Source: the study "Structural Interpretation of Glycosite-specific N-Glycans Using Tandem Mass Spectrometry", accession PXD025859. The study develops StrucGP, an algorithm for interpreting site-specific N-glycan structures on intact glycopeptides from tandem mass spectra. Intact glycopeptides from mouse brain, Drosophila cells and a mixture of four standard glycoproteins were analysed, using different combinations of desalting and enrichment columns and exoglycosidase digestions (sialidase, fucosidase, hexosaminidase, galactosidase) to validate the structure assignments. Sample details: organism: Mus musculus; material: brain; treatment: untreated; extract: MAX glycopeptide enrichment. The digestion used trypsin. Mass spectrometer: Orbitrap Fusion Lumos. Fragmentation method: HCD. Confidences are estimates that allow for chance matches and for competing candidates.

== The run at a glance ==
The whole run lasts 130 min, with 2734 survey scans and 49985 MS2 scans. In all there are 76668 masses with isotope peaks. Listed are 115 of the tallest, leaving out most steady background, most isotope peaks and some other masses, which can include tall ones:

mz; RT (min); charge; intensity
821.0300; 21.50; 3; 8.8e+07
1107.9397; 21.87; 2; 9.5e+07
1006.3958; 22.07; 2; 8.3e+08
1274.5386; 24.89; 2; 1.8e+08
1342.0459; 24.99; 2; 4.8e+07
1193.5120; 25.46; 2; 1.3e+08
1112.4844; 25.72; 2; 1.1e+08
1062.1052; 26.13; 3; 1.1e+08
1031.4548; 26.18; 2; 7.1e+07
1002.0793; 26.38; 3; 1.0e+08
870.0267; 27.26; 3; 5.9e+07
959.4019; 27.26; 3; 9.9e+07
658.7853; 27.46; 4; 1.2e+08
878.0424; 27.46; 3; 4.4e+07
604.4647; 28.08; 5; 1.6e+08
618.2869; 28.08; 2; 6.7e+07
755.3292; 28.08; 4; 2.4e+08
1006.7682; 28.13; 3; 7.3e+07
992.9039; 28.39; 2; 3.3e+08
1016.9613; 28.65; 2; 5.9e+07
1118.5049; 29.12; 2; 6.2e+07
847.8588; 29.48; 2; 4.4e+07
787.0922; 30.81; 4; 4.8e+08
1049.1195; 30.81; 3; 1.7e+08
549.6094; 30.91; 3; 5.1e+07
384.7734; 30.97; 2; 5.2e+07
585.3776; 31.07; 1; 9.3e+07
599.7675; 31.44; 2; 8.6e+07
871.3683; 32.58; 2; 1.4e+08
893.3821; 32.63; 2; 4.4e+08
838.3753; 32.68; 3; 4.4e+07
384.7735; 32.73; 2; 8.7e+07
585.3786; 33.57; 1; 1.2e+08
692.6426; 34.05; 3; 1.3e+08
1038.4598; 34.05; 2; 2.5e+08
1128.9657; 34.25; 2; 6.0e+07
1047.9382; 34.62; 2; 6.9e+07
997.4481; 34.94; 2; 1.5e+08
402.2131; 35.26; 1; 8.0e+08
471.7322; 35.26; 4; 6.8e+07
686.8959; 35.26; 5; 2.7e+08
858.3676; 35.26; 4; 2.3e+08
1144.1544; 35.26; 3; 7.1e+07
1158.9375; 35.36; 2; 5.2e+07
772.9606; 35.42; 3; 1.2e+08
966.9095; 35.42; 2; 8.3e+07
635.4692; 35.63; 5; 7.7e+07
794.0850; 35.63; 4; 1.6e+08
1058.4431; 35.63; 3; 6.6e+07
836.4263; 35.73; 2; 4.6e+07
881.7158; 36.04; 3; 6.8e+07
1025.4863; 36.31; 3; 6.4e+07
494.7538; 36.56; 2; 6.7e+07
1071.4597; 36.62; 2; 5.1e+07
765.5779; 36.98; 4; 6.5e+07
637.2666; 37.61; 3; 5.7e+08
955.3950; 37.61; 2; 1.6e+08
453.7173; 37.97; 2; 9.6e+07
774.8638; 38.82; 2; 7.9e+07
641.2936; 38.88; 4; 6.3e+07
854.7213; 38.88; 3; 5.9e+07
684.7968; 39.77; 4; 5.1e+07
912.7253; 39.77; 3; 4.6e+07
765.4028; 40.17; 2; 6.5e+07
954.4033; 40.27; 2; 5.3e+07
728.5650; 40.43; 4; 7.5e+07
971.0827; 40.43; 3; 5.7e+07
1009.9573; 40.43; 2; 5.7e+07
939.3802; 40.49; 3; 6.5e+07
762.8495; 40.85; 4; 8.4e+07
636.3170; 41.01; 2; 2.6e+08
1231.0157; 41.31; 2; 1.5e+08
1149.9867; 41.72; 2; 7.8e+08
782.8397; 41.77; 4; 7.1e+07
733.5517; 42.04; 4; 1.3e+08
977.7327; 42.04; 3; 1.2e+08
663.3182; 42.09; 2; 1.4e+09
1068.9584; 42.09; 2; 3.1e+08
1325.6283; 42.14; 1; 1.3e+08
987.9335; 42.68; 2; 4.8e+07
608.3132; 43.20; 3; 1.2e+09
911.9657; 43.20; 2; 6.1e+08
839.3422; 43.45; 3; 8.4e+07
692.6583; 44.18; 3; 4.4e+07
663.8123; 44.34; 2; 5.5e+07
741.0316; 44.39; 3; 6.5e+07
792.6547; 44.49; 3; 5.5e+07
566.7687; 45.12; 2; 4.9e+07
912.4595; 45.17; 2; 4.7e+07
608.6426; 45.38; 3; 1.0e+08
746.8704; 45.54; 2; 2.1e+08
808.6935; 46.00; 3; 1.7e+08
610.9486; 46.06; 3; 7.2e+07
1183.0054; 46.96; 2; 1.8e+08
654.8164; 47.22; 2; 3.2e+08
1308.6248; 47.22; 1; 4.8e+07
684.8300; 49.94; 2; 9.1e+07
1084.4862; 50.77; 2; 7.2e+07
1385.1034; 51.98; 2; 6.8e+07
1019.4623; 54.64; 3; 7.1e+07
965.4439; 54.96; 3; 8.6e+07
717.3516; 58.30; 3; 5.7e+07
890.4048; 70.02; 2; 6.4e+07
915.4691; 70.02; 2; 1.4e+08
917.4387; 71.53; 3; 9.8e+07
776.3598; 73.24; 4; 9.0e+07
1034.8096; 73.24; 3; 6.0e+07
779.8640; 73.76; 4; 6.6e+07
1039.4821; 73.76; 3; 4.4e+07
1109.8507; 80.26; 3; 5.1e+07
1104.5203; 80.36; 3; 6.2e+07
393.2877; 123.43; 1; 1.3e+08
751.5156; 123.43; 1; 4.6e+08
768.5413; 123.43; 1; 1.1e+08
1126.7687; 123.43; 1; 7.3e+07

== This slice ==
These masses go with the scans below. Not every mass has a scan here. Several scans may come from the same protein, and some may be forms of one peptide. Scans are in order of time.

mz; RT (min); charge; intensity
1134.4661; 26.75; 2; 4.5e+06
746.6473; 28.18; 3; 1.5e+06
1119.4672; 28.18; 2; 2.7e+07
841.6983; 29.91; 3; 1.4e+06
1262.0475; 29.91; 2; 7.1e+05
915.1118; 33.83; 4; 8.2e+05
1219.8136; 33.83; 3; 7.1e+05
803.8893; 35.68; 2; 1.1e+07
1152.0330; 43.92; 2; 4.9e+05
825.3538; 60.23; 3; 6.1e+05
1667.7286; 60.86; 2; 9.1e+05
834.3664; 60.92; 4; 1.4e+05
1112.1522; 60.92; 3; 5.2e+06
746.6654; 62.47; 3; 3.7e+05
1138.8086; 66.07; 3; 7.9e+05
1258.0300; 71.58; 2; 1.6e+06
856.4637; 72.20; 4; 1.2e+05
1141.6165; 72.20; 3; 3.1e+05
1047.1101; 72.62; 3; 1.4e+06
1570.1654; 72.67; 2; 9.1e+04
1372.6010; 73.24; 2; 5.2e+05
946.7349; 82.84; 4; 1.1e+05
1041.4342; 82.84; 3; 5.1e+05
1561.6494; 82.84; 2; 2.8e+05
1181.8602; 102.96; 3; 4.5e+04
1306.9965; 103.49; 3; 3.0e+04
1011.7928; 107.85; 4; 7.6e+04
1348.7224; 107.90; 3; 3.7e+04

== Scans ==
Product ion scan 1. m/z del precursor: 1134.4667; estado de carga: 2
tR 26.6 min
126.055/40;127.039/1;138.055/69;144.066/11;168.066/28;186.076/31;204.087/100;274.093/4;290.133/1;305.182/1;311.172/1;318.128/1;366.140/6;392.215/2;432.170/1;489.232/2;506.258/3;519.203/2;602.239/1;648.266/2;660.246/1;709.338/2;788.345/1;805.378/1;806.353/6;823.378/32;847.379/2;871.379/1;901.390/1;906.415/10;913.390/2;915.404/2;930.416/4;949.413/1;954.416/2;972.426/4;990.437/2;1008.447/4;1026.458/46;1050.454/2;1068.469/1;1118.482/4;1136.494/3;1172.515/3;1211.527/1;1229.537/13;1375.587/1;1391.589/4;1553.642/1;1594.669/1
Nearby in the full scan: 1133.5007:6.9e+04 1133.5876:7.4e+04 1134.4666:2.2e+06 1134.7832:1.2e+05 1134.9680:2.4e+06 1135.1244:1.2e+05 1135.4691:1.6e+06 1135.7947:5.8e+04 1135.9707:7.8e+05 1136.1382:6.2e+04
Possible identities:
1. TSEN(HexNAc4Hex3Fuc1)SSAK - 90%
Peak identities: [(138.06, "HexNAc fragment"), (144.07, "HexNAc fragment"), (168.07, "HexNAc-2H2O"), (186.08, "HexNAc-H2O"), (204.09, "HexNAc"), (290.13, "a3"), (305.18, "y3"), (318.13, "b3"), (366.14, "HexHexNAc"), (392.22, "y4"), (432.17, "b4"), (489.23, "y5-17"), (506.26, "y5"), (519.20, "b5"), (660.25, "b7-17"), (823.38, "Y0"), (1026.46, "Y1"), (1172.52, "Y1+Fuc"), (1229.54, "Y2"), (1375.59, "Y2+Fuc"), (1391.59, "Y3"), (1553.64, "Y4")]

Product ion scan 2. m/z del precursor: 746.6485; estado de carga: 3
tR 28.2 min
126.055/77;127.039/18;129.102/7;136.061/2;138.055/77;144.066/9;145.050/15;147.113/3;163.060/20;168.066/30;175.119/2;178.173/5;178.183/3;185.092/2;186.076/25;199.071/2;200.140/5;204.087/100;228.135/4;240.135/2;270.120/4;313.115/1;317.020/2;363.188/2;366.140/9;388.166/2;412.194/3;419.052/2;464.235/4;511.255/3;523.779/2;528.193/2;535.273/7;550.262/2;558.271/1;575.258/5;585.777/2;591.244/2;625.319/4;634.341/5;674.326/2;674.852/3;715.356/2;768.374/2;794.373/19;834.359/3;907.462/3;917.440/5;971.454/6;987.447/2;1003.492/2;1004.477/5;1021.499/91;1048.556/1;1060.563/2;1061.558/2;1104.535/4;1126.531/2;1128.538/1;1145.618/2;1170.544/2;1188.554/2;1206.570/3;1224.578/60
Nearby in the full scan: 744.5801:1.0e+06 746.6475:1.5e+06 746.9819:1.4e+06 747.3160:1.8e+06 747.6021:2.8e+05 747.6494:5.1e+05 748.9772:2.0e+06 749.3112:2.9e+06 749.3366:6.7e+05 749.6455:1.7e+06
Possible identities:
1. N(HexNAc2Hex5)IC(cam)VATSEK - 90%
Peak identities: [(129.10, "y1-18"), (138.06, "HexNAc fragment"), (144.07, "HexNAc fragment"), (147.11, "y1"), (168.07, "HexNAc-2H2O"), (186.08, "HexNAc-H2O"), (200.14, "a2"), (204.09, "HexNAc"), (228.14, "b2"), (363.19, "y3"), (366.14, "HexHexNAc"), (388.17, "b3"), (464.24, "y4"), (511.26, "Y0(2+)"), (528.19, "Hex2HexNAc"), (535.27, "y5"), (558.27, "b5"), (634.34, "y6"), (794.37, "y7"), (907.46, "y8"), (1021.50, "Y0"), (1224.58, "Y1")]

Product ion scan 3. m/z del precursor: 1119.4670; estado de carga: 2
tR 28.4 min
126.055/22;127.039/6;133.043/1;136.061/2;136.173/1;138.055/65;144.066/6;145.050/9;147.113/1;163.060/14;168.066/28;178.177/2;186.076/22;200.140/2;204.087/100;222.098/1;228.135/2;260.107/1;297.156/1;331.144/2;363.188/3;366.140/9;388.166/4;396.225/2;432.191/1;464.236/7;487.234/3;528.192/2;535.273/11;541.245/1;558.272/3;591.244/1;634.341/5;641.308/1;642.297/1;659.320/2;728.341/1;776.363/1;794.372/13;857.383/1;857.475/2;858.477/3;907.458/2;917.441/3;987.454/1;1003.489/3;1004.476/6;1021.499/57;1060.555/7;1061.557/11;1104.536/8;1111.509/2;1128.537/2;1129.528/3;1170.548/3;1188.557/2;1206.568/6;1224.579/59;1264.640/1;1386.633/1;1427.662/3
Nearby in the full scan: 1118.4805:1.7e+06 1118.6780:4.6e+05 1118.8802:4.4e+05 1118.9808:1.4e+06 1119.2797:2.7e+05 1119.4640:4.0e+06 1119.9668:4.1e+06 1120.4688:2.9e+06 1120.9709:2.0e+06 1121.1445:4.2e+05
Possible identities:
1. N(HexNAc2Hex5)IC(cam)VATSEK - 90%
Peak identities: [(133.04, "immonium C(cam)"), (138.06, "HexNAc fragment"), (144.07, "HexNAc fragment"), (147.11, "y1"), (168.07, "HexNAc-2H2O"), (186.08, "HexNAc-H2O"), (200.14, "a2"), (204.09, "HexNAc"), (228.14, "b2"), (260.11, "internal C(cam)V"), (331.14, "internal C(cam)VA"), (363.19, "y3"), (366.14, "HexHexNAc"), (388.17, "b3"), (432.19, "internal C(cam)VAT"), (464.24, "y4"), (487.23, "b4"), (528.19, "Hex2HexNAc"), (535.27, "y5"), (541.25, "b5-17"), (558.27, "b5"), (634.34, "y6"), (641.31, "b6-18"), (642.30, "b6-17"), (659.32, "b6"), (728.34, "b7-18"), (776.36, "y7-18"), (794.37, "y7"), (857.38, "b8-18"), (907.46, "y8"), (1021.50, "Y0"), (1224.58, "Y1"), (1427.66, "Y2")]

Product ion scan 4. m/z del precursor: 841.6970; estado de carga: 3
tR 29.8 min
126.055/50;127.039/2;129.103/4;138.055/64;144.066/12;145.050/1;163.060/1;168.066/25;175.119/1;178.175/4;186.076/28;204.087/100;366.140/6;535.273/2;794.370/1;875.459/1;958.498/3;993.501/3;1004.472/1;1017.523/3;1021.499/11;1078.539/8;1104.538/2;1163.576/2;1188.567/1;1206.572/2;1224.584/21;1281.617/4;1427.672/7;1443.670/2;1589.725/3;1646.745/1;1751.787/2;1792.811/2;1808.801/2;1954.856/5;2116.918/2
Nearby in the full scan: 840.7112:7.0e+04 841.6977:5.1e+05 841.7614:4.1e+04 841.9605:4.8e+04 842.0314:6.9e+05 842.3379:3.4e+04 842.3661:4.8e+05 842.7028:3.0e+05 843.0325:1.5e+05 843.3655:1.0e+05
Possible identities:
1. NIC(cam)VATSEK plus an N-glycan near 1502 Da; its composition is open - 90%
Peak identities: [(129.10, "y1-18"), (138.06, "HexNAc fragment"), (144.07, "HexNAc fragment"), (168.07, "HexNAc-2H2O"), (186.08, "HexNAc-H2O"), (204.09, "HexNAc"), (366.14, "HexHexNAc"), (535.27, "y5"), (794.37, "y7"), (1021.50, "Y0"), (1224.58, "Y1"), (1427.67, "Y2"), (1589.73, "Y3"), (1751.79, "Y4")]

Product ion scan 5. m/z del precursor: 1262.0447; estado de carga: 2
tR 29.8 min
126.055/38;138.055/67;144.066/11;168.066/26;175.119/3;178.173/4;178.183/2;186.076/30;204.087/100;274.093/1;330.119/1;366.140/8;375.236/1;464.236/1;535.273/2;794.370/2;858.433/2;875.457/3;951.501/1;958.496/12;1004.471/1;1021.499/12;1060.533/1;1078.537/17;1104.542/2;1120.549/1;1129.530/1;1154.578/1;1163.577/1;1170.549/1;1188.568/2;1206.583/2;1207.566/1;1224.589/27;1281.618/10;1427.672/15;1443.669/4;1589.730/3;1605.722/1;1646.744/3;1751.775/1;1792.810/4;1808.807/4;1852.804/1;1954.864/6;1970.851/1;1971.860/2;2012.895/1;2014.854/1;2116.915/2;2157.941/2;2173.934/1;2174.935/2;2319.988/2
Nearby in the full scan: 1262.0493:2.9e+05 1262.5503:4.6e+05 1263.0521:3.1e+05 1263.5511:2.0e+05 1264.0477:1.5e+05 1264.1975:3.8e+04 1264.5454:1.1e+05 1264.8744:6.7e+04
Possible identities:
1. NIC(cam)VATSEK with an N-glycan of about 1502 Da, composition not settled - 90%
Peak identities: [(138.06, "HexNAc fragment"), (144.07, "HexNAc fragment"), (168.07, "HexNAc-2H2O"), (186.08, "HexNAc-H2O"), (204.09, "HexNAc"), (366.14, "HexHexNAc"), (464.24, "y4"), (535.27, "y5"), (794.37, "y7"), (1021.50, "Y0"), (1224.59, "Y1"), (1427.67, "Y2"), (1589.73, "Y3"), (1751.78, "Y4")]

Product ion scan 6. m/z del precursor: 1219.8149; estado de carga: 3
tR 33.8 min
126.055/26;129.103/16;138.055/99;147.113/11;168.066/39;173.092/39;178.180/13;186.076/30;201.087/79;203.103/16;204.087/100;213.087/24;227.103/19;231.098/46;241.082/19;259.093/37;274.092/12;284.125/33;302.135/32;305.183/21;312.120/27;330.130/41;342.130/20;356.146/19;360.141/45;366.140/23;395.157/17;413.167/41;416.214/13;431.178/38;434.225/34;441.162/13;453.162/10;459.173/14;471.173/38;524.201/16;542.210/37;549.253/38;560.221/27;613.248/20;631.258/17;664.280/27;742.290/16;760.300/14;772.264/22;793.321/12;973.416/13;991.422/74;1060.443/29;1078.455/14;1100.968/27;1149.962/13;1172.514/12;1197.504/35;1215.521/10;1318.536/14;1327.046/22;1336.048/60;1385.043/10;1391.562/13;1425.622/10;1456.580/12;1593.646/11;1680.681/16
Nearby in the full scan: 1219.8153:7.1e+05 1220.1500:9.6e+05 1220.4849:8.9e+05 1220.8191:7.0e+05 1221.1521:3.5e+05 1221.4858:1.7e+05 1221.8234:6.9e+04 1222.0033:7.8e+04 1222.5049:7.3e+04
Possible identities:
1. AETEEAEEPEEDGEDNASGSAS(ph)KHSPTEDDESAK - 35%
2. AETEEAEEPEEDGEDNASGS(ph)ASKHSPTEDDESAK - 25%
3. AETEEAEEPEEDGEDNAS(ph)GSASKHSPTEDDESAK - 25%
4. AETEEAEEPEEDGEDNASGSASKHS(ph)PTEDDESAK - 10%
Positional isomers that this scan does not fully resolve.
Peak identities (top candidate): [(129.10, "y1-18"), (147.11, "y1"), (173.09, "a2"), (201.09, "b2"), (203.10, "internal ET-28"), (213.09, "internal ET-18"), (227.10, "internal EP"), (231.10, "internal ET"), (241.08, "internal EE-18"), (259.09, "internal EE"), (284.13, "b3-18"), (302.14, "b3"), (305.18, "y3"), (312.12, "internal EEA-18"), (330.13, "internal EEA"), (342.13, "internal ETE-18"), (356.15, "internal EEP"), (360.14, "internal ETE"), (413.17, "b4-18"), (416.21, "y4-18"), (431.18, "b4"), (434.23, "y4"), (459.17, "internal EEAE"), (471.17, "internal PEED"), (542.21, "b5-18"), (549.25, "y5"), (560.22, "b5"), (613.25, "b6-18"), (631.26, "b6"), (664.28, "y6"), (742.29, "b7-18"), (760.30, "b7"), (793.32, "y7"), (973.42, "y9-18"), (991.42, "y9"), (1060.44, "y10-18"), (1078.46, "y10"), (1100.97, "y22-98(2+)"), (1149.96, "y22(2+)"), (1197.50, "y11-18"), (1215.52, "y11"), (1336.05, "y26-98(2+)"), (1385.04, "y26(2+)")]

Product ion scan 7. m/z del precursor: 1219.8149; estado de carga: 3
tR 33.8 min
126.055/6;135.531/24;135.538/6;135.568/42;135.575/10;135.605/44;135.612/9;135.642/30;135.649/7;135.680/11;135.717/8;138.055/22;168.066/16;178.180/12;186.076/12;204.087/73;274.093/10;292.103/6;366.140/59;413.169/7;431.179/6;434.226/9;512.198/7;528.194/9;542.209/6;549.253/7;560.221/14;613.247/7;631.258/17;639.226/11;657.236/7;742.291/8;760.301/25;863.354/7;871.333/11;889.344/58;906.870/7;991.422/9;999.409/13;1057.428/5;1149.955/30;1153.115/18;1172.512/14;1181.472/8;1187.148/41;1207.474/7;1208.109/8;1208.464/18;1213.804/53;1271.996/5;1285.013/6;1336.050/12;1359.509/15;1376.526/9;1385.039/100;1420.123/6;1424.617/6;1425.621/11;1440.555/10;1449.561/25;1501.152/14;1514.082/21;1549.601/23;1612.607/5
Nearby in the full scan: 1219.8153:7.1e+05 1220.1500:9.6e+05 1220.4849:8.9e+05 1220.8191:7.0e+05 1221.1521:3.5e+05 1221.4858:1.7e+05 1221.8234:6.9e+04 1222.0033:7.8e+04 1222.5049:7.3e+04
Possible identities:
1. AETEEAEEPEEDGEDNASGSASKHS(ph)PTEDDESAK - 70%
2. AETEEAEEPEEDGEDNASGSAS(ph)KHSPTEDDESAK - 10%
3. AETEEAEEPEEDGEDNASGS(ph)ASKHSPTEDDESAK - 5%
Positional isomers that this scan does not fully resolve.
Peak identities (top candidate): [(413.17, "b4-18"), (431.18, "b4"), (434.23, "y4"), (528.19, "internal PEEDG"), (542.21, "b5-18"), (549.25, "y5"), (560.22, "b5"), (613.25, "b6-18"), (631.26, "b6"), (657.24, "internal PEEDGE"), (742.29, "b7-18"), (760.30, "b7"), (863.35, "y16(2+)"), (871.33, "b8-18"), (889.34, "b8"), (906.87, "y17(2+)"), (991.42, "y9"), (999.41, "y19(2+)"), (1149.96, "y22(2+)"), (1153.12, "y32(3+)"), (1187.15, "precursor-98(3+)"), (1207.47, "y23(2+)"), (1213.80, "precursor-18(3+)"), (1272.00, "y24(2+)"), (1285.01, "b25-98(2+)"), (1336.05, "y26-98(2+)"), (1359.51, "b12"), (1376.53, "y26-17(2+)"), (1385.04, "y26(2+)"), (1440.56, "y27-18(2+)"), (1449.56, "y27(2+)"), (1514.08, "y28(2+)"), (1549.60, "y29(2+)"), (1612.61, "b30(2+)")]

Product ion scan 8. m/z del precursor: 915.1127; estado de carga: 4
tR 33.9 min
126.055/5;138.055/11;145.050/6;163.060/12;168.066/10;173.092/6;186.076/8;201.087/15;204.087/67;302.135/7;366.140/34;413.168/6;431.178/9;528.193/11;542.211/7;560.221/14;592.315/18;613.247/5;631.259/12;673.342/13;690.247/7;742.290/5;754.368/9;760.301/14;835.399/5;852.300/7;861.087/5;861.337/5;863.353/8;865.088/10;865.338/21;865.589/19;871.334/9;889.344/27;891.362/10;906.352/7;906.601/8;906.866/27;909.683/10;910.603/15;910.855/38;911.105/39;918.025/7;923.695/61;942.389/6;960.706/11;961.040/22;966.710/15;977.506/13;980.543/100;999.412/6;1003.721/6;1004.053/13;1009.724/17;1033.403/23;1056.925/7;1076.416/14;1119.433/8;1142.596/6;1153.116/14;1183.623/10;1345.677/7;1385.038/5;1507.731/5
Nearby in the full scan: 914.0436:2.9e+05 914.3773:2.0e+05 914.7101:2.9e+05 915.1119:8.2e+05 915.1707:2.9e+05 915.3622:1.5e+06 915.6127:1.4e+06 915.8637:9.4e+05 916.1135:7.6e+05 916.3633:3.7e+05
Possible identities:
1. AETEEAEEPEEDGEDNASGSASKHS(ph)PTEDDESAK - 20%
2. AETEEAEEPEEDGEDNASGSASKHSPTEDDES(ph)AK - 15%
3. AETEEAEEPEEDGEDNASGSAS(ph)KHSPTEDDESAK - 5%
4. AETEEAEEPEEDGEDNASGS(ph)ASKHSPTEDDESAK - 5%
Positional isomers that this scan does not fully resolve.
Peak identities (top candidate): [(173.09, "a2"), (201.09, "b2"), (302.14, "b3"), (413.17, "b4-18"), (431.18, "b4"), (528.19, "internal PEEDG"), (542.21, "b5-18"), (560.22, "b5"), (613.25, "b6-18"), (631.26, "b6"), (742.29, "b7-18"), (760.30, "b7"), (863.35, "y16(2+)"), (865.09, "y32(4+)"), (865.34, "y32(4+) 13C"), (865.59, "y32(4+) 13C2"), (871.33, "b8-18"), (889.34, "b8"), (906.87, "y17(2+)"), (910.60, "precursor-18(4+)"), (910.86, "precursor-17(4+)"), (911.11, "precursor-17(4+) 13C"), (923.70, "y26(3+)"), (942.39, "y18(2+)"), (966.71, "y27(3+)"), (999.41, "y19(2+)"), (1009.72, "y28(3+)"), (1033.40, "y29(3+)"), (1056.93, "y20(2+)"), (1076.42, "y30(3+)"), (1119.43, "y31(3+)"), (1153.12, "y32(3+)"), (1385.04, "y26(2+)")]

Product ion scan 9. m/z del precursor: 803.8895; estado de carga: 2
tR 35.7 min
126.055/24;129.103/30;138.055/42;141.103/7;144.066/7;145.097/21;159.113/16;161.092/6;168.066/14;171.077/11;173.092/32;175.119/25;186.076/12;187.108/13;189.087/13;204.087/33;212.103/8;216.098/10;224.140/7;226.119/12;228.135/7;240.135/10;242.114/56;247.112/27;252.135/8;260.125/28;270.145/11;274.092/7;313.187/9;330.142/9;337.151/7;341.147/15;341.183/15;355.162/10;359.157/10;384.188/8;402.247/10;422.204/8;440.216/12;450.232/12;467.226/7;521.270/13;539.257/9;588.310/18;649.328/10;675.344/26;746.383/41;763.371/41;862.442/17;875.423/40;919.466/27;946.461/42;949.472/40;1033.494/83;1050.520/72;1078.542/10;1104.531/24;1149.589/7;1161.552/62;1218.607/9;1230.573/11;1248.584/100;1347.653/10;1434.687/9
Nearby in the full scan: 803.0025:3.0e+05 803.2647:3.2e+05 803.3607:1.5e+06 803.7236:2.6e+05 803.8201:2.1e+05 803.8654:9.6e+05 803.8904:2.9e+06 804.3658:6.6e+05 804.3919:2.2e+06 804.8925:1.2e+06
Possible identities:
1. TASVSGASAEASGEQVR - 99%
Peak identities: [(145.10, "a2"), (159.11, "internal SV-28"), (173.09, "b2"), (175.12, "y1"), (187.11, "internal SV"), (216.10, "internal SGA"), (228.14, "internal QV"), (242.11, "b3-18"), (260.13, "b3"), (341.18, "b4-18"), (359.16, "internal ASAE"), (402.25, "y3"), (588.31, "y5"), (675.34, "y6"), (746.38, "y7"), (875.42, "y8"), (946.46, "y9"), (1033.49, "y10"), (1104.53, "y11"), (1161.55, "y12"), (1230.57, "y13-18"), (1248.58, "y13"), (1347.65, "y14"), (1434.69, "y15")]

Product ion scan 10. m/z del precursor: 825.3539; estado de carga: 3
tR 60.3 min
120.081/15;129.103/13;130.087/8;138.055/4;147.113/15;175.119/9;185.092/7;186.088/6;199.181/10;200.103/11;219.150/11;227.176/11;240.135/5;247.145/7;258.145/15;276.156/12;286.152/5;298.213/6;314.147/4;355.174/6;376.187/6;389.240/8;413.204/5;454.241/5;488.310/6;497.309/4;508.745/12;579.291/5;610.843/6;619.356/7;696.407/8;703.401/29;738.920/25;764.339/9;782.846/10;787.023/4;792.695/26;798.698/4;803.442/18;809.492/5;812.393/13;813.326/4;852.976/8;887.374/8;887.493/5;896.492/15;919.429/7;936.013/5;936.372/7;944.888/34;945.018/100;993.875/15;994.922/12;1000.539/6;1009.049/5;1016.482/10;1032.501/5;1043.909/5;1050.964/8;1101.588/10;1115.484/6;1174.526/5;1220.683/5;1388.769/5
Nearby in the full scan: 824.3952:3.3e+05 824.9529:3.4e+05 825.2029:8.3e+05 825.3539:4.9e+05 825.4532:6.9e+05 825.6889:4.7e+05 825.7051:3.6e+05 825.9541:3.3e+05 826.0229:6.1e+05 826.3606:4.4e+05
Possible identities:
1. RES(ph)VVSGDDRAEEDMDDVLEK - 90%
2. RESVVS(ph)GDDRAEEDMDDVLEK - 10%
Positional isomers that this scan does not fully resolve.
Peak identities (top candidate): [(129.10, "y1-18"), (130.09, "y1-17"), (147.11, "y1"), (258.15, "y2-18"), (276.16, "y2"), (286.15, "b2"), (355.17, "b3-98"), (389.24, "y3"), (454.24, "b4-98"), (488.31, "y4"), (764.34, "b14-98(2+)"), (782.85, "y13(2+)"), (792.70, "precursor-98(3+)"), (812.39, "b8-98"), (813.33, "b14(2+)"), (887.37, "b16-98(2+)"), (944.89, "b17-98(2+)"), (993.88, "b17(2+)"), (1050.96, "b19-98(2+)"), (1115.48, "b20-98(2+)")]

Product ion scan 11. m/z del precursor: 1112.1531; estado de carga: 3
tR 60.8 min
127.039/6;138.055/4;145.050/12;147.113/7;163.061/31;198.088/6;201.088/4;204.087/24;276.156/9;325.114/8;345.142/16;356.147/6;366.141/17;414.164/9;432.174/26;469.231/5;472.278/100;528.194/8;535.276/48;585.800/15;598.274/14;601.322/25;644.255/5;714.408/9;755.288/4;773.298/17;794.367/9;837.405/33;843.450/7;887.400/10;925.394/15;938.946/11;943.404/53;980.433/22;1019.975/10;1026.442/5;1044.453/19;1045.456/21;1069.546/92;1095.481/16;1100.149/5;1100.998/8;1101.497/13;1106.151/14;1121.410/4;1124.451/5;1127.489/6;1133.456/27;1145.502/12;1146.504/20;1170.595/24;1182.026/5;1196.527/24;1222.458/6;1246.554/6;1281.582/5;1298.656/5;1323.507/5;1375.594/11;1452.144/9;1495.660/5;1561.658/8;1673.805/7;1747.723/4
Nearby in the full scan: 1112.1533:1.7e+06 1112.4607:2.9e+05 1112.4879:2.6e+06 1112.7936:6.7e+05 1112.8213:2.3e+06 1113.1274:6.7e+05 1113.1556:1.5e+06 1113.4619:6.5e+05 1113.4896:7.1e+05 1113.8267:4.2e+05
Possible identities:
1. GSAESPDEGITTTEGEGEC(cam)EQTPEELEPVEK - 99%
Peak identities: [(147.11, "y1"), (198.09, "b3-18"), (201.09, "internal AE"), (276.16, "y2"), (345.14, "b4"), (356.15, "internal PEE"), (414.16, "b5-18"), (432.17, "b5"), (469.23, "internal PEEL"), (472.28, "y4"), (535.28, "y9(2+)"), (585.80, "y10(2+)"), (598.27, "internal PEELE"), (601.32, "y5"), (644.26, "b7"), (714.41, "y6"), (755.29, "b8-18"), (773.30, "b8"), (794.37, "y13(2+)"), (843.45, "y7"), (887.40, "y15(2+)"), (925.39, "b10-18"), (943.40, "b10"), (980.43, "y17(2+)"), (1026.44, "b11-18"), (1044.45, "b11"), (1045.46, "b11 13C"), (1069.55, "y9"), (1095.48, "y19(2+)"), (1106.15, "precursor-18(3+)"), (1127.49, "b12-18"), (1145.50, "b12"), (1170.60, "y10"), (1196.53, "y21(2+)"), (1246.55, "b13"), (1281.58, "y23(2+)"), (1298.66, "y11"), (1375.59, "b14"), (1452.14, "y26(2+)"), (1495.66, "y27(2+)"), (1561.66, "b16"), (1747.72, "b18")]

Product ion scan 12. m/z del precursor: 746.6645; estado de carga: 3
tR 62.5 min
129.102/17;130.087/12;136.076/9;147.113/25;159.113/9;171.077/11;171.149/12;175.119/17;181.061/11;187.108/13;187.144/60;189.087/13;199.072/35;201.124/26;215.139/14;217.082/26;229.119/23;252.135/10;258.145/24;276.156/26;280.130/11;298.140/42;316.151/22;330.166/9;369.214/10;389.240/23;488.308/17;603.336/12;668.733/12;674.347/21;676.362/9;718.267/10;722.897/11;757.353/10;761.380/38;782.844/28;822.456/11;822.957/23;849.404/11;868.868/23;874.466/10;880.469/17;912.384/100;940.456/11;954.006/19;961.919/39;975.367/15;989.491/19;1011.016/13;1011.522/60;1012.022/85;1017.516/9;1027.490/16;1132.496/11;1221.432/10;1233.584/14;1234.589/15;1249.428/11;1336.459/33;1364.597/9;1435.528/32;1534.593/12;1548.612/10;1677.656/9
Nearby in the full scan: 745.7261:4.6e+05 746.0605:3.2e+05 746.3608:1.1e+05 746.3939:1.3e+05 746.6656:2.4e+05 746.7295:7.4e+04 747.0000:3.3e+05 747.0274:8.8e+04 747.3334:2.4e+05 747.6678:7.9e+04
Against scan 10, this peptide measures about 236.07 Da lighter. Recurring here: that scan's y1, y2, y3, y4 and y13(2+).
Possible identities:
1. ESVVSGDDRAEEDMDDVLEK - 99%
Peak identities: [(129.10, "y1-18"), (130.09, "y1-17"), (147.11, "y1"), (189.09, "a2"), (199.07, "b2-18"), (217.08, "b2"), (258.15, "y2-18"), (276.16, "y2"), (298.14, "b3-18"), (316.15, "b3"), (389.24, "y3"), (488.31, "y4"), (603.34, "y5"), (782.84, "y13(2+)"), (849.40, "y7"), (868.87, "y15(2+)"), (912.38, "y16(2+)"), (961.92, "y17(2+)")]

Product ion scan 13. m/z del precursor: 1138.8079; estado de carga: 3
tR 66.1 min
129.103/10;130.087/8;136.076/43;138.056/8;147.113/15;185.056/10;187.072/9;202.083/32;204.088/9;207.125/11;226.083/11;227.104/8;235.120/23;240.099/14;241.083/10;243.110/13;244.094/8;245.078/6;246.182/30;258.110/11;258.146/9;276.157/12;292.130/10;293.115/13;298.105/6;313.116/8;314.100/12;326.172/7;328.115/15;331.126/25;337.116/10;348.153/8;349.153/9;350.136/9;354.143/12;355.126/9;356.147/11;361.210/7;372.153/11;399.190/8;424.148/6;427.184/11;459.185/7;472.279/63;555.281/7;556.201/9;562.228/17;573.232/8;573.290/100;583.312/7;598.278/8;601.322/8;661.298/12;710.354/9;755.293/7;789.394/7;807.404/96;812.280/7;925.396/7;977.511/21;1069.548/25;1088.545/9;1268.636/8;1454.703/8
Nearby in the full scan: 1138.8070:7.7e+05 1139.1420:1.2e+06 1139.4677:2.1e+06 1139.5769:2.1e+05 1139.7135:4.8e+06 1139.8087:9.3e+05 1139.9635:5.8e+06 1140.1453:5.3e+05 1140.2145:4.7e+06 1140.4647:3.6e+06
Possible identities:
1. GSAES(ph)PDEGITTTEGEGEC(cam)EQTPEELEPVEK - 35%
2. GSAESPDEGITTTEGEGEC(cam)EQT(ph)PEELEPVEK - 20%
Positional isomers that this scan does not fully resolve.
Peak identities (top candidate): [(129.10, "y1-18"), (130.09, "y1-17"), (147.11, "y1"), (258.15, "y2-18"), (276.16, "y2"), (472.28, "y4"), (583.31, "y5-18"), (601.32, "y5"), (755.29, "b8-98"), (925.40, "b10-98"), (1069.55, "y9")]

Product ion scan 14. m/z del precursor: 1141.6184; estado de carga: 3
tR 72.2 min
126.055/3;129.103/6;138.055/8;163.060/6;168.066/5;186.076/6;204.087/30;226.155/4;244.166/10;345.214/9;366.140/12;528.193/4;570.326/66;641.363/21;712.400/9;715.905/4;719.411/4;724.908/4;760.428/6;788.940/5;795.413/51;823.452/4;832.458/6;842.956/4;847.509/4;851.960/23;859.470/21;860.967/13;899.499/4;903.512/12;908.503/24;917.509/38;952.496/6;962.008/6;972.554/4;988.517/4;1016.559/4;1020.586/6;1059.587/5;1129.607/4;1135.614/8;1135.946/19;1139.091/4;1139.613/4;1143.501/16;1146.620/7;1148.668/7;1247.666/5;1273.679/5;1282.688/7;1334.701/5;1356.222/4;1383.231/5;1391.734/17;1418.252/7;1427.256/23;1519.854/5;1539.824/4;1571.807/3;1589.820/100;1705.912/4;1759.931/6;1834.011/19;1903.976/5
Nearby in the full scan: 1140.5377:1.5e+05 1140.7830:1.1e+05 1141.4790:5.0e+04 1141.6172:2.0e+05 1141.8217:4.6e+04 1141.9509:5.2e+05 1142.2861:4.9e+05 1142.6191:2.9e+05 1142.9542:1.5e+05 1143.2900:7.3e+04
Possible identities:
1. KPPPGSLAVTTVGATAAGSGLPTGSTSSIFAAPGATPK - 98%
Peak identities: [(129.10, "y1-18"), (226.16, "b2"), (244.17, "y2"), (345.21, "y3"), (570.33, "y6"), (641.36, "y7"), (712.40, "y8"), (715.91, "b16-18(2+)"), (724.91, "b16(2+)"), (760.43, "b17(2+)"), (788.94, "b18(2+)"), (795.41, "y17(2+)"), (823.45, "b19-18(2+)"), (832.46, "b19(2+)"), (842.96, "y18-18(2+)"), (847.51, "b9"), (851.96, "y18(2+)"), (859.47, "y9"), (860.97, "b20(2+)"), (908.50, "b21-18(2+)"), (917.51, "b21(2+)"), (952.50, "y21(2+)"), (972.55, "y10"), (1016.56, "b23(2+)"), (1059.59, "y11"), (1135.61, "precursor-18(3+)"), (1135.95, "precursor-17(3+)"), (1146.62, "y12"), (1148.67, "b12"), (1247.67, "y13"), (1273.68, "b29-18(2+)"), (1282.69, "b29(2+)"), (1334.70, "y14"), (1356.22, "b30(2+)"), (1383.23, "b31-17(2+)"), (1418.25, "b32-18(2+)"), (1427.26, "b32(2+)"), (1519.85, "b17"), (1539.82, "b35(2+)"), (1571.81, "y17-18"), (1589.82, "y17"), (1759.93, "y19"), (1834.01, "b21"), (1903.98, "y21")]

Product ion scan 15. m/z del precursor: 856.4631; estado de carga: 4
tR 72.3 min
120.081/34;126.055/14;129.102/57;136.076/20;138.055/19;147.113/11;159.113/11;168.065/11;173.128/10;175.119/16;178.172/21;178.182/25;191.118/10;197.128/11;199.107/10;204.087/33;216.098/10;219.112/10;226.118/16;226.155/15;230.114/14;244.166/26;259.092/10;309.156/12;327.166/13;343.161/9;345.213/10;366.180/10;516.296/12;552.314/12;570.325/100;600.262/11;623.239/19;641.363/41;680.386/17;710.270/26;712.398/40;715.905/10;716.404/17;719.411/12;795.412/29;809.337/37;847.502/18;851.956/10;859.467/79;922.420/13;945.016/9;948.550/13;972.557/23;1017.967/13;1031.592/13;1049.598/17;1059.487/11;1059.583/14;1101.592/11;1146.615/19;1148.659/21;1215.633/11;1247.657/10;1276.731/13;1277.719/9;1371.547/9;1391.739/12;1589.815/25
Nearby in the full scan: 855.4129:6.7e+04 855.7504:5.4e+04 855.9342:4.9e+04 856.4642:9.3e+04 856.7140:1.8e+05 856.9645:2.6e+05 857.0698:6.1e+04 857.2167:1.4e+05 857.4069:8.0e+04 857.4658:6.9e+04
Same neutral mass as scan 14, in a different charge state and at about the same time. Shared peaks include that scan's y9, y10, y11, y12, y13, y17, y17(2+) and y18(2+).
Possible identities:
1. KPPPGSLAVTTVGATAAGSGLPTGSTSSIFAAPGATPK - 99%
Peak identities: [(120.08, "immonium F"), (129.10, "y1-18"), (147.11, "y1"), (191.12, "internal FA-28"), (199.11, "internal PT"), (216.10, "internal AGS"), (219.11, "internal FA"), (226.12, "internal APG"), (226.16, "b2"), (230.11, "internal GAT"), (244.17, "y2"), (327.17, "internal PGAT"), (343.16, "internal PTGS"), (345.21, "y3"), (516.30, "b11-18(2+)"), (552.31, "y6-18"), (570.33, "y6"), (641.36, "y7"), (680.39, "b15-18(2+)"), (712.40, "y8"), (715.91, "b16-18(2+)"), (716.40, "b16-18(2+) 13C"), (795.41, "y17(2+)"), (847.50, "b9"), (851.96, "y18(2+)"), (859.47, "y9"), (948.55, "b10"), (972.56, "y10"), (1031.59, "b11-18"), (1049.60, "b11"), (1059.58, "y11"), (1146.62, "y12"), (1148.66, "b12"), (1247.66, "y13"), (1276.73, "b14"), (1589.82, "y17")]

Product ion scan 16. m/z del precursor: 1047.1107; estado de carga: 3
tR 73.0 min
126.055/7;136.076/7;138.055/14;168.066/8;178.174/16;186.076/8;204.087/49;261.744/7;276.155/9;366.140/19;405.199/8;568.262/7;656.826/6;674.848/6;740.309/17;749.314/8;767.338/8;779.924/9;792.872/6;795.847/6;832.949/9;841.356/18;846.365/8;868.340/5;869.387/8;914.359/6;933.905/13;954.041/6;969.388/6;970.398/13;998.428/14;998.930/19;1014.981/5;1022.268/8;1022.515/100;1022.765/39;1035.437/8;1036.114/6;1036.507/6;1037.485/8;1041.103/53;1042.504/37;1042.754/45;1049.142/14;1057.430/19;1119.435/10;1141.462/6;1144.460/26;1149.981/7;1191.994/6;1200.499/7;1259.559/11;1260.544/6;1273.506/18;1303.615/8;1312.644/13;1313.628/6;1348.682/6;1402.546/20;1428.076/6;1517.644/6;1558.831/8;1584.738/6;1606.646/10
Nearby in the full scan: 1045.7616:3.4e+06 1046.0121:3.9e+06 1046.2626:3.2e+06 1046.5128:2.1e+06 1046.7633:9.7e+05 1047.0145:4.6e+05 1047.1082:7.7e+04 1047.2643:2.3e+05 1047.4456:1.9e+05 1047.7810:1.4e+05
Possible identities:
1. QGVDDIEKFEDEGAGFEESSETGDYEEK - 99%
Peak identities: [(136.08, "immonium Y"), (276.16, "y2"), (405.20, "y3"), (568.26, "y4"), (740.31, "y6"), (767.34, "b14(2+)"), (795.85, "b15(2+)"), (841.36, "y7"), (869.39, "b16(2+)"), (933.91, "b17(2+)"), (970.40, "y8"), (998.43, "b18(2+)"), (998.93, "b18(2+) 13C"), (1041.10, "precursor-18(3+)"), (1057.43, "y9"), (1119.44, "y20-17(2+)"), (1141.46, "b21-17(2+)"), (1144.46, "y10"), (1149.98, "b21(2+)"), (1191.99, "y21(2+)"), (1200.50, "b22(2+)"), (1273.51, "y11"), (1402.55, "y12"), (1428.08, "y25(2+)"), (1606.65, "y14")]

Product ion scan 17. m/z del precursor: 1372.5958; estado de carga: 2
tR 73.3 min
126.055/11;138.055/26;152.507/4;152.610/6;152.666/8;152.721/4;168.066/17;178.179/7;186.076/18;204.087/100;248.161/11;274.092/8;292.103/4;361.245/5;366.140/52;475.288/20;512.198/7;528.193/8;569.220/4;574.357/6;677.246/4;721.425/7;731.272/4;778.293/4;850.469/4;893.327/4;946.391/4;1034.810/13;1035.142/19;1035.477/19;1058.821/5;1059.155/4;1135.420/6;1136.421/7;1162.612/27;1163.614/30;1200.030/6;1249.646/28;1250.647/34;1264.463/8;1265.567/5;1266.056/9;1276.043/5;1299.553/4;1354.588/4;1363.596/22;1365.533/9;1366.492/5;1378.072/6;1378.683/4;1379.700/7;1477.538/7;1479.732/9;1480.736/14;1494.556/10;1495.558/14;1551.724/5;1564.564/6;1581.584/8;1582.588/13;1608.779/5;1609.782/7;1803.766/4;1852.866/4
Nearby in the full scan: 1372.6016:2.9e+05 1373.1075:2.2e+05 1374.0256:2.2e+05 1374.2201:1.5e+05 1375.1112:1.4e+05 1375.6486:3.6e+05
Possible identities:
1. DVMSDETN(deam)NEETESPSQEFVNITK - 55%
2. DVMSDETNN(deam)EETESPSQEFVNITK - 20%
3. DVMSDETNNEETESPSQEFVNITK isolated at M+1 - 15%
Peak identities (top candidate): [(248.16, "y2"), (361.25, "y3"), (475.29, "y4"), (574.36, "y5"), (677.25, "b6"), (721.43, "y6"), (778.29, "b7"), (850.47, "y7"), (893.33, "b8"), (1162.61, "y10"), (1163.61, "y10 13C"), (1200.03, "y21(2+)"), (1249.65, "y11"), (1250.65, "y11 13C"), (1363.60, "precursor-18(2+)"), (1366.49, "b12"), (1378.68, "y12"), (1477.54, "b13-18"), (1479.73, "y13"), (1480.74, "y13 13C"), (1564.56, "b14-18"), (1608.78, "y14"), (1609.78, "y14 13C")]

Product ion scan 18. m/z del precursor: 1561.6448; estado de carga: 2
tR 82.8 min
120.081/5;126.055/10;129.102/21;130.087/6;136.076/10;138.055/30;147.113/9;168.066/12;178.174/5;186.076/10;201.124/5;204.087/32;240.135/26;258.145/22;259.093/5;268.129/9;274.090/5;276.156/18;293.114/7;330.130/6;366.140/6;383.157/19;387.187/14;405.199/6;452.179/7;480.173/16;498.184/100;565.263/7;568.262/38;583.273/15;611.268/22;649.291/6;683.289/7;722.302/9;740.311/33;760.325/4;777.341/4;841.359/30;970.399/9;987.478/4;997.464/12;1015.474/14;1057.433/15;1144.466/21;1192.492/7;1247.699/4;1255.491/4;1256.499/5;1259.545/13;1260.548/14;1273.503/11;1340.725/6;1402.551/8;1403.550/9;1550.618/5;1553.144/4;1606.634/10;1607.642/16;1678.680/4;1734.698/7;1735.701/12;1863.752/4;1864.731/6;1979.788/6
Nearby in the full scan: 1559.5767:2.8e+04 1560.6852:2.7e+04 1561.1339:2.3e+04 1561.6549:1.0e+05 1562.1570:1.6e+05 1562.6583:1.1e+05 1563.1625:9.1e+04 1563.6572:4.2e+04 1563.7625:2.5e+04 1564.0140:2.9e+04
Against scan 16, this peptide measures about 17.04 Da lighter. The peaks in common include scan 16's y4, y7, y8, y9, y10, y11, y12 and y14.
Possible identities:
1. (pyro)-QGVDDIEKFEDEGAGFEESSETGDYEEK - 99%
Peak identities: [(120.08, "immonium F"), (129.10, "y1-18"), (130.09, "y1-17"), (136.08, "immonium Y"), (147.11, "y1"), (240.14, "a3"), (258.15, "y2-18"), (259.09, "internal EE"), (268.13, "b3"), (276.16, "y2"), (293.11, "internal YE"), (330.13, "internal VDD"), (383.16, "b4"), (387.19, "y3-18"), (405.20, "y3"), (480.17, "b5-18"), (498.18, "b5"), (568.26, "y4"), (583.27, "a6"), (611.27, "b6"), (683.29, "y5"), (722.30, "b7-18"), (740.31, "b7"), (841.36, "y7"), (970.40, "y8"), (987.48, "a9"), (997.46, "b9-18"), (1015.47, "b9"), (1057.43, "y9"), (1144.47, "y10"), (1255.49, "y11-18"), (1256.50, "y11-18 13C"), (1259.55, "b11"), (1260.55, "b11 13C"), (1273.50, "y11"), (1402.55, "y12"), (1403.55, "y12 13C"), (1553.14, "precursor-17(2+)"), (1606.63, "y14"), (1607.64, "y14 13C"), (1734.70, "y16"), (1735.70, "y16 13C"), (1863.75, "y17")]

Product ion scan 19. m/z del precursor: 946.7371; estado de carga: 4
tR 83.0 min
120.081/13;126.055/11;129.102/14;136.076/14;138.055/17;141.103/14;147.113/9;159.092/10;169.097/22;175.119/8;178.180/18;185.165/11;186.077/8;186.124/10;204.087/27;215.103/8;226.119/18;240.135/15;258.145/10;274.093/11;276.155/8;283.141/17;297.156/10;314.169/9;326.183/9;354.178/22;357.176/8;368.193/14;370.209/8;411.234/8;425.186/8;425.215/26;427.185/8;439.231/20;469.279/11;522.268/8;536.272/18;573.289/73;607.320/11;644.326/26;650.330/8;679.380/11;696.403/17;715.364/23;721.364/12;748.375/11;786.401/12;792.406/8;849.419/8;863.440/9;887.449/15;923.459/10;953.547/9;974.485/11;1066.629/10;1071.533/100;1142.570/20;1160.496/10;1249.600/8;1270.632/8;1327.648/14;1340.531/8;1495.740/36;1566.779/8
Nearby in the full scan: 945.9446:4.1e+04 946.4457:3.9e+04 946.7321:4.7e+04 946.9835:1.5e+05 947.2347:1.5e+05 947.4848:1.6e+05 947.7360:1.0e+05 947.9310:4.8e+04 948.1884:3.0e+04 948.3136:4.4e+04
Possible identities: no peptide assigned

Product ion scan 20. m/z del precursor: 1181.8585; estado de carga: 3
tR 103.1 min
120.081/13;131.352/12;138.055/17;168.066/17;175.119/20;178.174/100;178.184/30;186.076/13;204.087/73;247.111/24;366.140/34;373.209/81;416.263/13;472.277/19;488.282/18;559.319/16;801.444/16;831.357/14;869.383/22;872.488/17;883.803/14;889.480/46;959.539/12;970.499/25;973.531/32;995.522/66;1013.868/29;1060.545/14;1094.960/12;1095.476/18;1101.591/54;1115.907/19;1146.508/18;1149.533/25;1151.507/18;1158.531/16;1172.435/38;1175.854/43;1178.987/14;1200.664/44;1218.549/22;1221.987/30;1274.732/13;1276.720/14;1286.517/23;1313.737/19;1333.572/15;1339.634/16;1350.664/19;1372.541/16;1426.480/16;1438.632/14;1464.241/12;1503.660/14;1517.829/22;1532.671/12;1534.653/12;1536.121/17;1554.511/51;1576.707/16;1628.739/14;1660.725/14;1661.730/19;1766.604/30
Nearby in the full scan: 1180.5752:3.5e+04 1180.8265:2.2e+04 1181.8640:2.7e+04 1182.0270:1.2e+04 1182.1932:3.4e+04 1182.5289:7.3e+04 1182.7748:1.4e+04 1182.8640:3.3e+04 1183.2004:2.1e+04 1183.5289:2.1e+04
Possible identities:
1. S(ph)QGPRDTDDDEEEPDPYGFIVQTAEIAEIAR - 85%
Peak identities: [(120.08, "immonium F"), (175.12, "y1"), (488.28, "y4"), (559.32, "y5"), (801.44, "y7"), (872.49, "y8"), (883.80, "b15(2+)"), (889.48, "y16(2+)"), (973.53, "y9"), (995.52, "y18(2+)"), (1013.87, "b17(2+)"), (1101.59, "y10"), (1115.91, "b19(2+)"), (1172.44, "b20(2+)"), (1175.85, "precursor-18(3+)"), (1200.66, "y11"), (1221.99, "b21(2+)"), (1313.74, "y12"), (1517.83, "y14"), (1554.51, "b13"), (1766.60, "b15")]

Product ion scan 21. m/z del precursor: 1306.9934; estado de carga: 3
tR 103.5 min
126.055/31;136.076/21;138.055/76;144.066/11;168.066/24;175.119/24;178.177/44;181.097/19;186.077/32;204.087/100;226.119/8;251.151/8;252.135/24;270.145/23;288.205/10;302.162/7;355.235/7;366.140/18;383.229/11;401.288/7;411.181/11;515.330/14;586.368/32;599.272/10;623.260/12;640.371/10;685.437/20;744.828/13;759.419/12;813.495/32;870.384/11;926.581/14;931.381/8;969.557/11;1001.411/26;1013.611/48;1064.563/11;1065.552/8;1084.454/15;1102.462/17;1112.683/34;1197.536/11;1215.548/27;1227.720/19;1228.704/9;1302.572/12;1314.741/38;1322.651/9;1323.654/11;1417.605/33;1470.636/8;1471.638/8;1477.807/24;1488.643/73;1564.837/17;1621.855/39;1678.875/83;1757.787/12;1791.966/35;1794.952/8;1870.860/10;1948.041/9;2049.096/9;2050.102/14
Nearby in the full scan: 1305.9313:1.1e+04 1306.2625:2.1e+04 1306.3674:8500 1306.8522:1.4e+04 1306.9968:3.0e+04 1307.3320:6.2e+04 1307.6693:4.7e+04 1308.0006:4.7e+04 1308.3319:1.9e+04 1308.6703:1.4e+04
Possible identities:
1. HIC(cam)PDGSYATLSDAPTAITGVIGGSYSDVSIQVANLLR - 99%
Peak identities: [(136.08, "immonium Y"), (175.12, "y1"), (251.15, "b2"), (252.14, "internal APT-18"), (270.15, "internal APT"), (288.21, "y2"), (383.23, "internal PTAI"), (401.29, "y3"), (411.18, "b3"), (515.33, "y4"), (586.37, "y5"), (599.27, "b11-18(2+)"), (623.26, "b5"), (685.44, "y6"), (744.83, "b14(2+)"), (813.50, "y7"), (870.38, "b17-18(2+)"), (926.58, "y8"), (1001.41, "b9"), (1013.61, "y9"), (1084.45, "b10-18"), (1102.46, "b10"), (1112.68, "y10"), (1197.54, "b11-18"), (1215.55, "b11"), (1302.57, "b12"), (1314.74, "y12"), (1417.61, "b13"), (1470.64, "b14-18"), (1471.64, "b14-18 13C"), (1477.81, "y13"), (1488.64, "b14"), (1564.84, "y14"), (1621.86, "y15"), (1678.88, "y16"), (1757.79, "b17"), (1791.97, "y17"), (1870.86, "b18"), (1948.04, "y19"), (2049.10, "y20"), (2050.10, "y20 13C")]

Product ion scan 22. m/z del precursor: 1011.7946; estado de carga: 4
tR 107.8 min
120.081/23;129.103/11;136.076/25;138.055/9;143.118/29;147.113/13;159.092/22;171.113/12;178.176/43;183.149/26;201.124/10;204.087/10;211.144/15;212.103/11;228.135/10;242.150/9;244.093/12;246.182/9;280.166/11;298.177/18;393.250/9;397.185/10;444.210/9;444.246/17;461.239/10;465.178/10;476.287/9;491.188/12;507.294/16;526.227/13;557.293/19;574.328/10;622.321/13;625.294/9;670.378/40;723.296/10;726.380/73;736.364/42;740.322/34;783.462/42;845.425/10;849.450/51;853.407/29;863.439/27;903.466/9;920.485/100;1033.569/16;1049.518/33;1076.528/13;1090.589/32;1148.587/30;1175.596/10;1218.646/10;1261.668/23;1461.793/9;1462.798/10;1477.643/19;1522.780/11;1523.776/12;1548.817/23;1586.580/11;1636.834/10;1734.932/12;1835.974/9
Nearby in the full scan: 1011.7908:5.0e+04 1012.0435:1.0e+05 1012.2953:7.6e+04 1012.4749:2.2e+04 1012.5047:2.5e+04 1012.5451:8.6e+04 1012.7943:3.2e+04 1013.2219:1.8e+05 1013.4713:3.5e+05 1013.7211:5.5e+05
Possible identities:
1. DKAELILPNGQEVDIPISYLTSVSSLIVWHPANPAEK - 90%
Peak identities: [(129.10, "y1-18"), (136.08, "immonium Y"), (147.11, "y1"), (159.09, "immonium W"), (280.17, "internal PIS-18"), (298.18, "internal PIS"), (397.19, "internal PNGQ"), (444.21, "b4"), (444.25, "y4"), (461.24, "internal PISY"), (526.23, "internal PNGQE"), (557.29, "b5"), (574.33, "internal PISYL"), (625.29, "internal PNGQEV"), (670.38, "b6"), (726.38, "y7"), (783.46, "b7"), (845.43, "y8-18"), (863.44, "y8"), (1033.57, "b10-18"), (1049.52, "y9"), (1148.59, "y10"), (1261.67, "y11"), (1461.79, "y13"), (1462.80, "y13 13C"), (1522.78, "b14"), (1523.78, "b14 13C"), (1548.82, "y14"), (1734.93, "y16"), (1835.97, "y17")]

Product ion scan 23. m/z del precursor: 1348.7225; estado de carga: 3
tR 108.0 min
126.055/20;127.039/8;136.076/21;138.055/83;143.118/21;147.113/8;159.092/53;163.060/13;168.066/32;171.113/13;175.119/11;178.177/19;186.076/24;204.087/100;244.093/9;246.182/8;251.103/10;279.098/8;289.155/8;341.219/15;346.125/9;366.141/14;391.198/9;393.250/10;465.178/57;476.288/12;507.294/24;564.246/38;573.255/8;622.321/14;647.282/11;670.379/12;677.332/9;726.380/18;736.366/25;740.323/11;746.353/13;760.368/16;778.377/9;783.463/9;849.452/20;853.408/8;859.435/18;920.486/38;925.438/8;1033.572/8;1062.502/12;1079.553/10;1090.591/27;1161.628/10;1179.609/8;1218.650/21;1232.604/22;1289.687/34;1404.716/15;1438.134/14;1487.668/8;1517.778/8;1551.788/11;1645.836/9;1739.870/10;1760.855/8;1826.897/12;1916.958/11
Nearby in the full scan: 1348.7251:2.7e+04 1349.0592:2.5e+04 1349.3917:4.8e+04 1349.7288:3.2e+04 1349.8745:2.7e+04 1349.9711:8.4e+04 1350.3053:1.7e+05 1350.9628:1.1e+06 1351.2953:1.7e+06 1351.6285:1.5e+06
The same neutral mass as scan 22, at another charge and at about the same time. Shared peaks include that scan's b6, b7, y1 and y7.
Possible identities:
1. DKAELILPNGQEVDIPISYLTSVSSLIVWHPANPAEK - 60%
Peak identities: [(136.08, "immonium Y"), (147.11, "y1"), (159.09, "immonium W"), (622.32, "y11-18(2+)"), (670.38, "b6"), (726.38, "y7"), (783.46, "b7"), (859.44, "y16-17(2+)"), (1033.57, "b10-18"), (1161.63, "b11-18")]

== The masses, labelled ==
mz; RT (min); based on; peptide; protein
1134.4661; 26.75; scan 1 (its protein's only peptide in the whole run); TSEN(HexNAc4Hex3Fuc1)SSAK; TSGA13 (rests on one peptide)
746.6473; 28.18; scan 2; N(HexNAc2Hex5)IC(cam)VATSEK; Grm2
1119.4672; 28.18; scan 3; N(HexNAc2Hex5)IC(cam)VATSEK; Grm2
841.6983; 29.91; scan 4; NIC(cam)VATSEK, glycosylated (about 1502 Da of glycan, composition uncertain); Grm2
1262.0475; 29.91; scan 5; NIC(cam)VATSEK plus an N-glycan near 1502 Da; its composition is open; Grm2
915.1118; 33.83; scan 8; AETEEAEEPEEDGEDNASGSASKHS(ph)PTEDDESAK (only a guess); Map1b, if the peptide is right
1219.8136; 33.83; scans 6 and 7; AETEEAEEPEEDGEDNASGSASKHS(ph)PTEDDESAK (site uncertain); Map1b
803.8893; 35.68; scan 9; TASVSGASAEASGEQVR; Cep170b
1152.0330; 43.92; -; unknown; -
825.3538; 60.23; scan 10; RES(ph)VVSGDDRAEEDMDDVLEK (site uncertain); Map1b
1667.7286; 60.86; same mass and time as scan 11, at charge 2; GSAESPDEGITTTEGEGEC(cam)EQTPEELEPVEK; Map1b
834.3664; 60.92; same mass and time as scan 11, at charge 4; GSAESPDEGITTTEGEGEC(cam)EQTPEELEPVEK; Map1b
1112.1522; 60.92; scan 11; GSAESPDEGITTTEGEGEC(cam)EQTPEELEPVEK; Map1b
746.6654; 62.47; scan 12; ESVVSGDDRAEEDMDDVLEK; Map1b
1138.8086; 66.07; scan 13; GSAES(ph)PDEGITTTEGEGEC(cam)EQTPEELEPVEK (only a guess); Map1b, if the peptide is right
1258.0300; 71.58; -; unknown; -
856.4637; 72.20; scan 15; KPPPGSLAVTTVGATAAGSGLPTGSTSSIFAAPGATPK; Nbea
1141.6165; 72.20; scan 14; KPPPGSLAVTTVGATAAGSGLPTGSTSSIFAAPGATPK; Nbea
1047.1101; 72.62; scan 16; QGVDDIEKFEDEGAGFEESSETGDYEEK; Map1b
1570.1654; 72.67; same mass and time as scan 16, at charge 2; QGVDDIEKFEDEGAGFEESSETGDYEEK; Map1b
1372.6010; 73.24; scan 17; DVMSDETN(deam)NEETESPSQEFVNITK (modification uncertain); Map1b
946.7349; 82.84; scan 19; unknown; -
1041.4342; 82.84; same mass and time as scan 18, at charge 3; (pyro)-QGVDDIEKFEDEGAGFEESSETGDYEEK; Map1b
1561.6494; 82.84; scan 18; (pyro)-QGVDDIEKFEDEGAGFEESSETGDYEEK; Map1b
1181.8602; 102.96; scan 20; S(ph)QGPRDTDDDEEEPDPYGFIVQTAEIAEIAR; Cep170b
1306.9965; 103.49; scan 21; HIC(cam)PDGSYATLSDAPTAITGVIGGSYSDVSIQVANLLR; Grm2
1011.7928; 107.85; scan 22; DKAELILPNGQEVDIPISYLTSVSSLIVWHPANPAEK; Map1b
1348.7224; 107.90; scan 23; DKAELILPNGQEVDIPISYLTSVSSLIVWHPANPAEK (uncertain); Map1b, if the peptide is right

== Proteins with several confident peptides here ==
- Scans 2, 3, 4, 5 and 21: 2 peptides of Metabotropic glutamate receptor 2 (Grm2, Q14BI2). These scans cover residues 119-156 and 232-240 of its 872 residues.
- Scans 6, 7, 10, 11, 12, 16, 17, 18 and 22: 7 peptides of Microtubule-associated protein 1B (Map1b, P14873). These scans cover residues 447-483, 884-976, 987-1007 and 1138-1161 of its 2464 residues. Scans 8, 13 and 23 may belong here too.
- Scans 9 and 20: 2 peptides of Centrosomal protein of 170 kDa protein B (Cep170b, Q80U49). These scans cover residues 369-385 and 1283-1313 of its 1574 residues.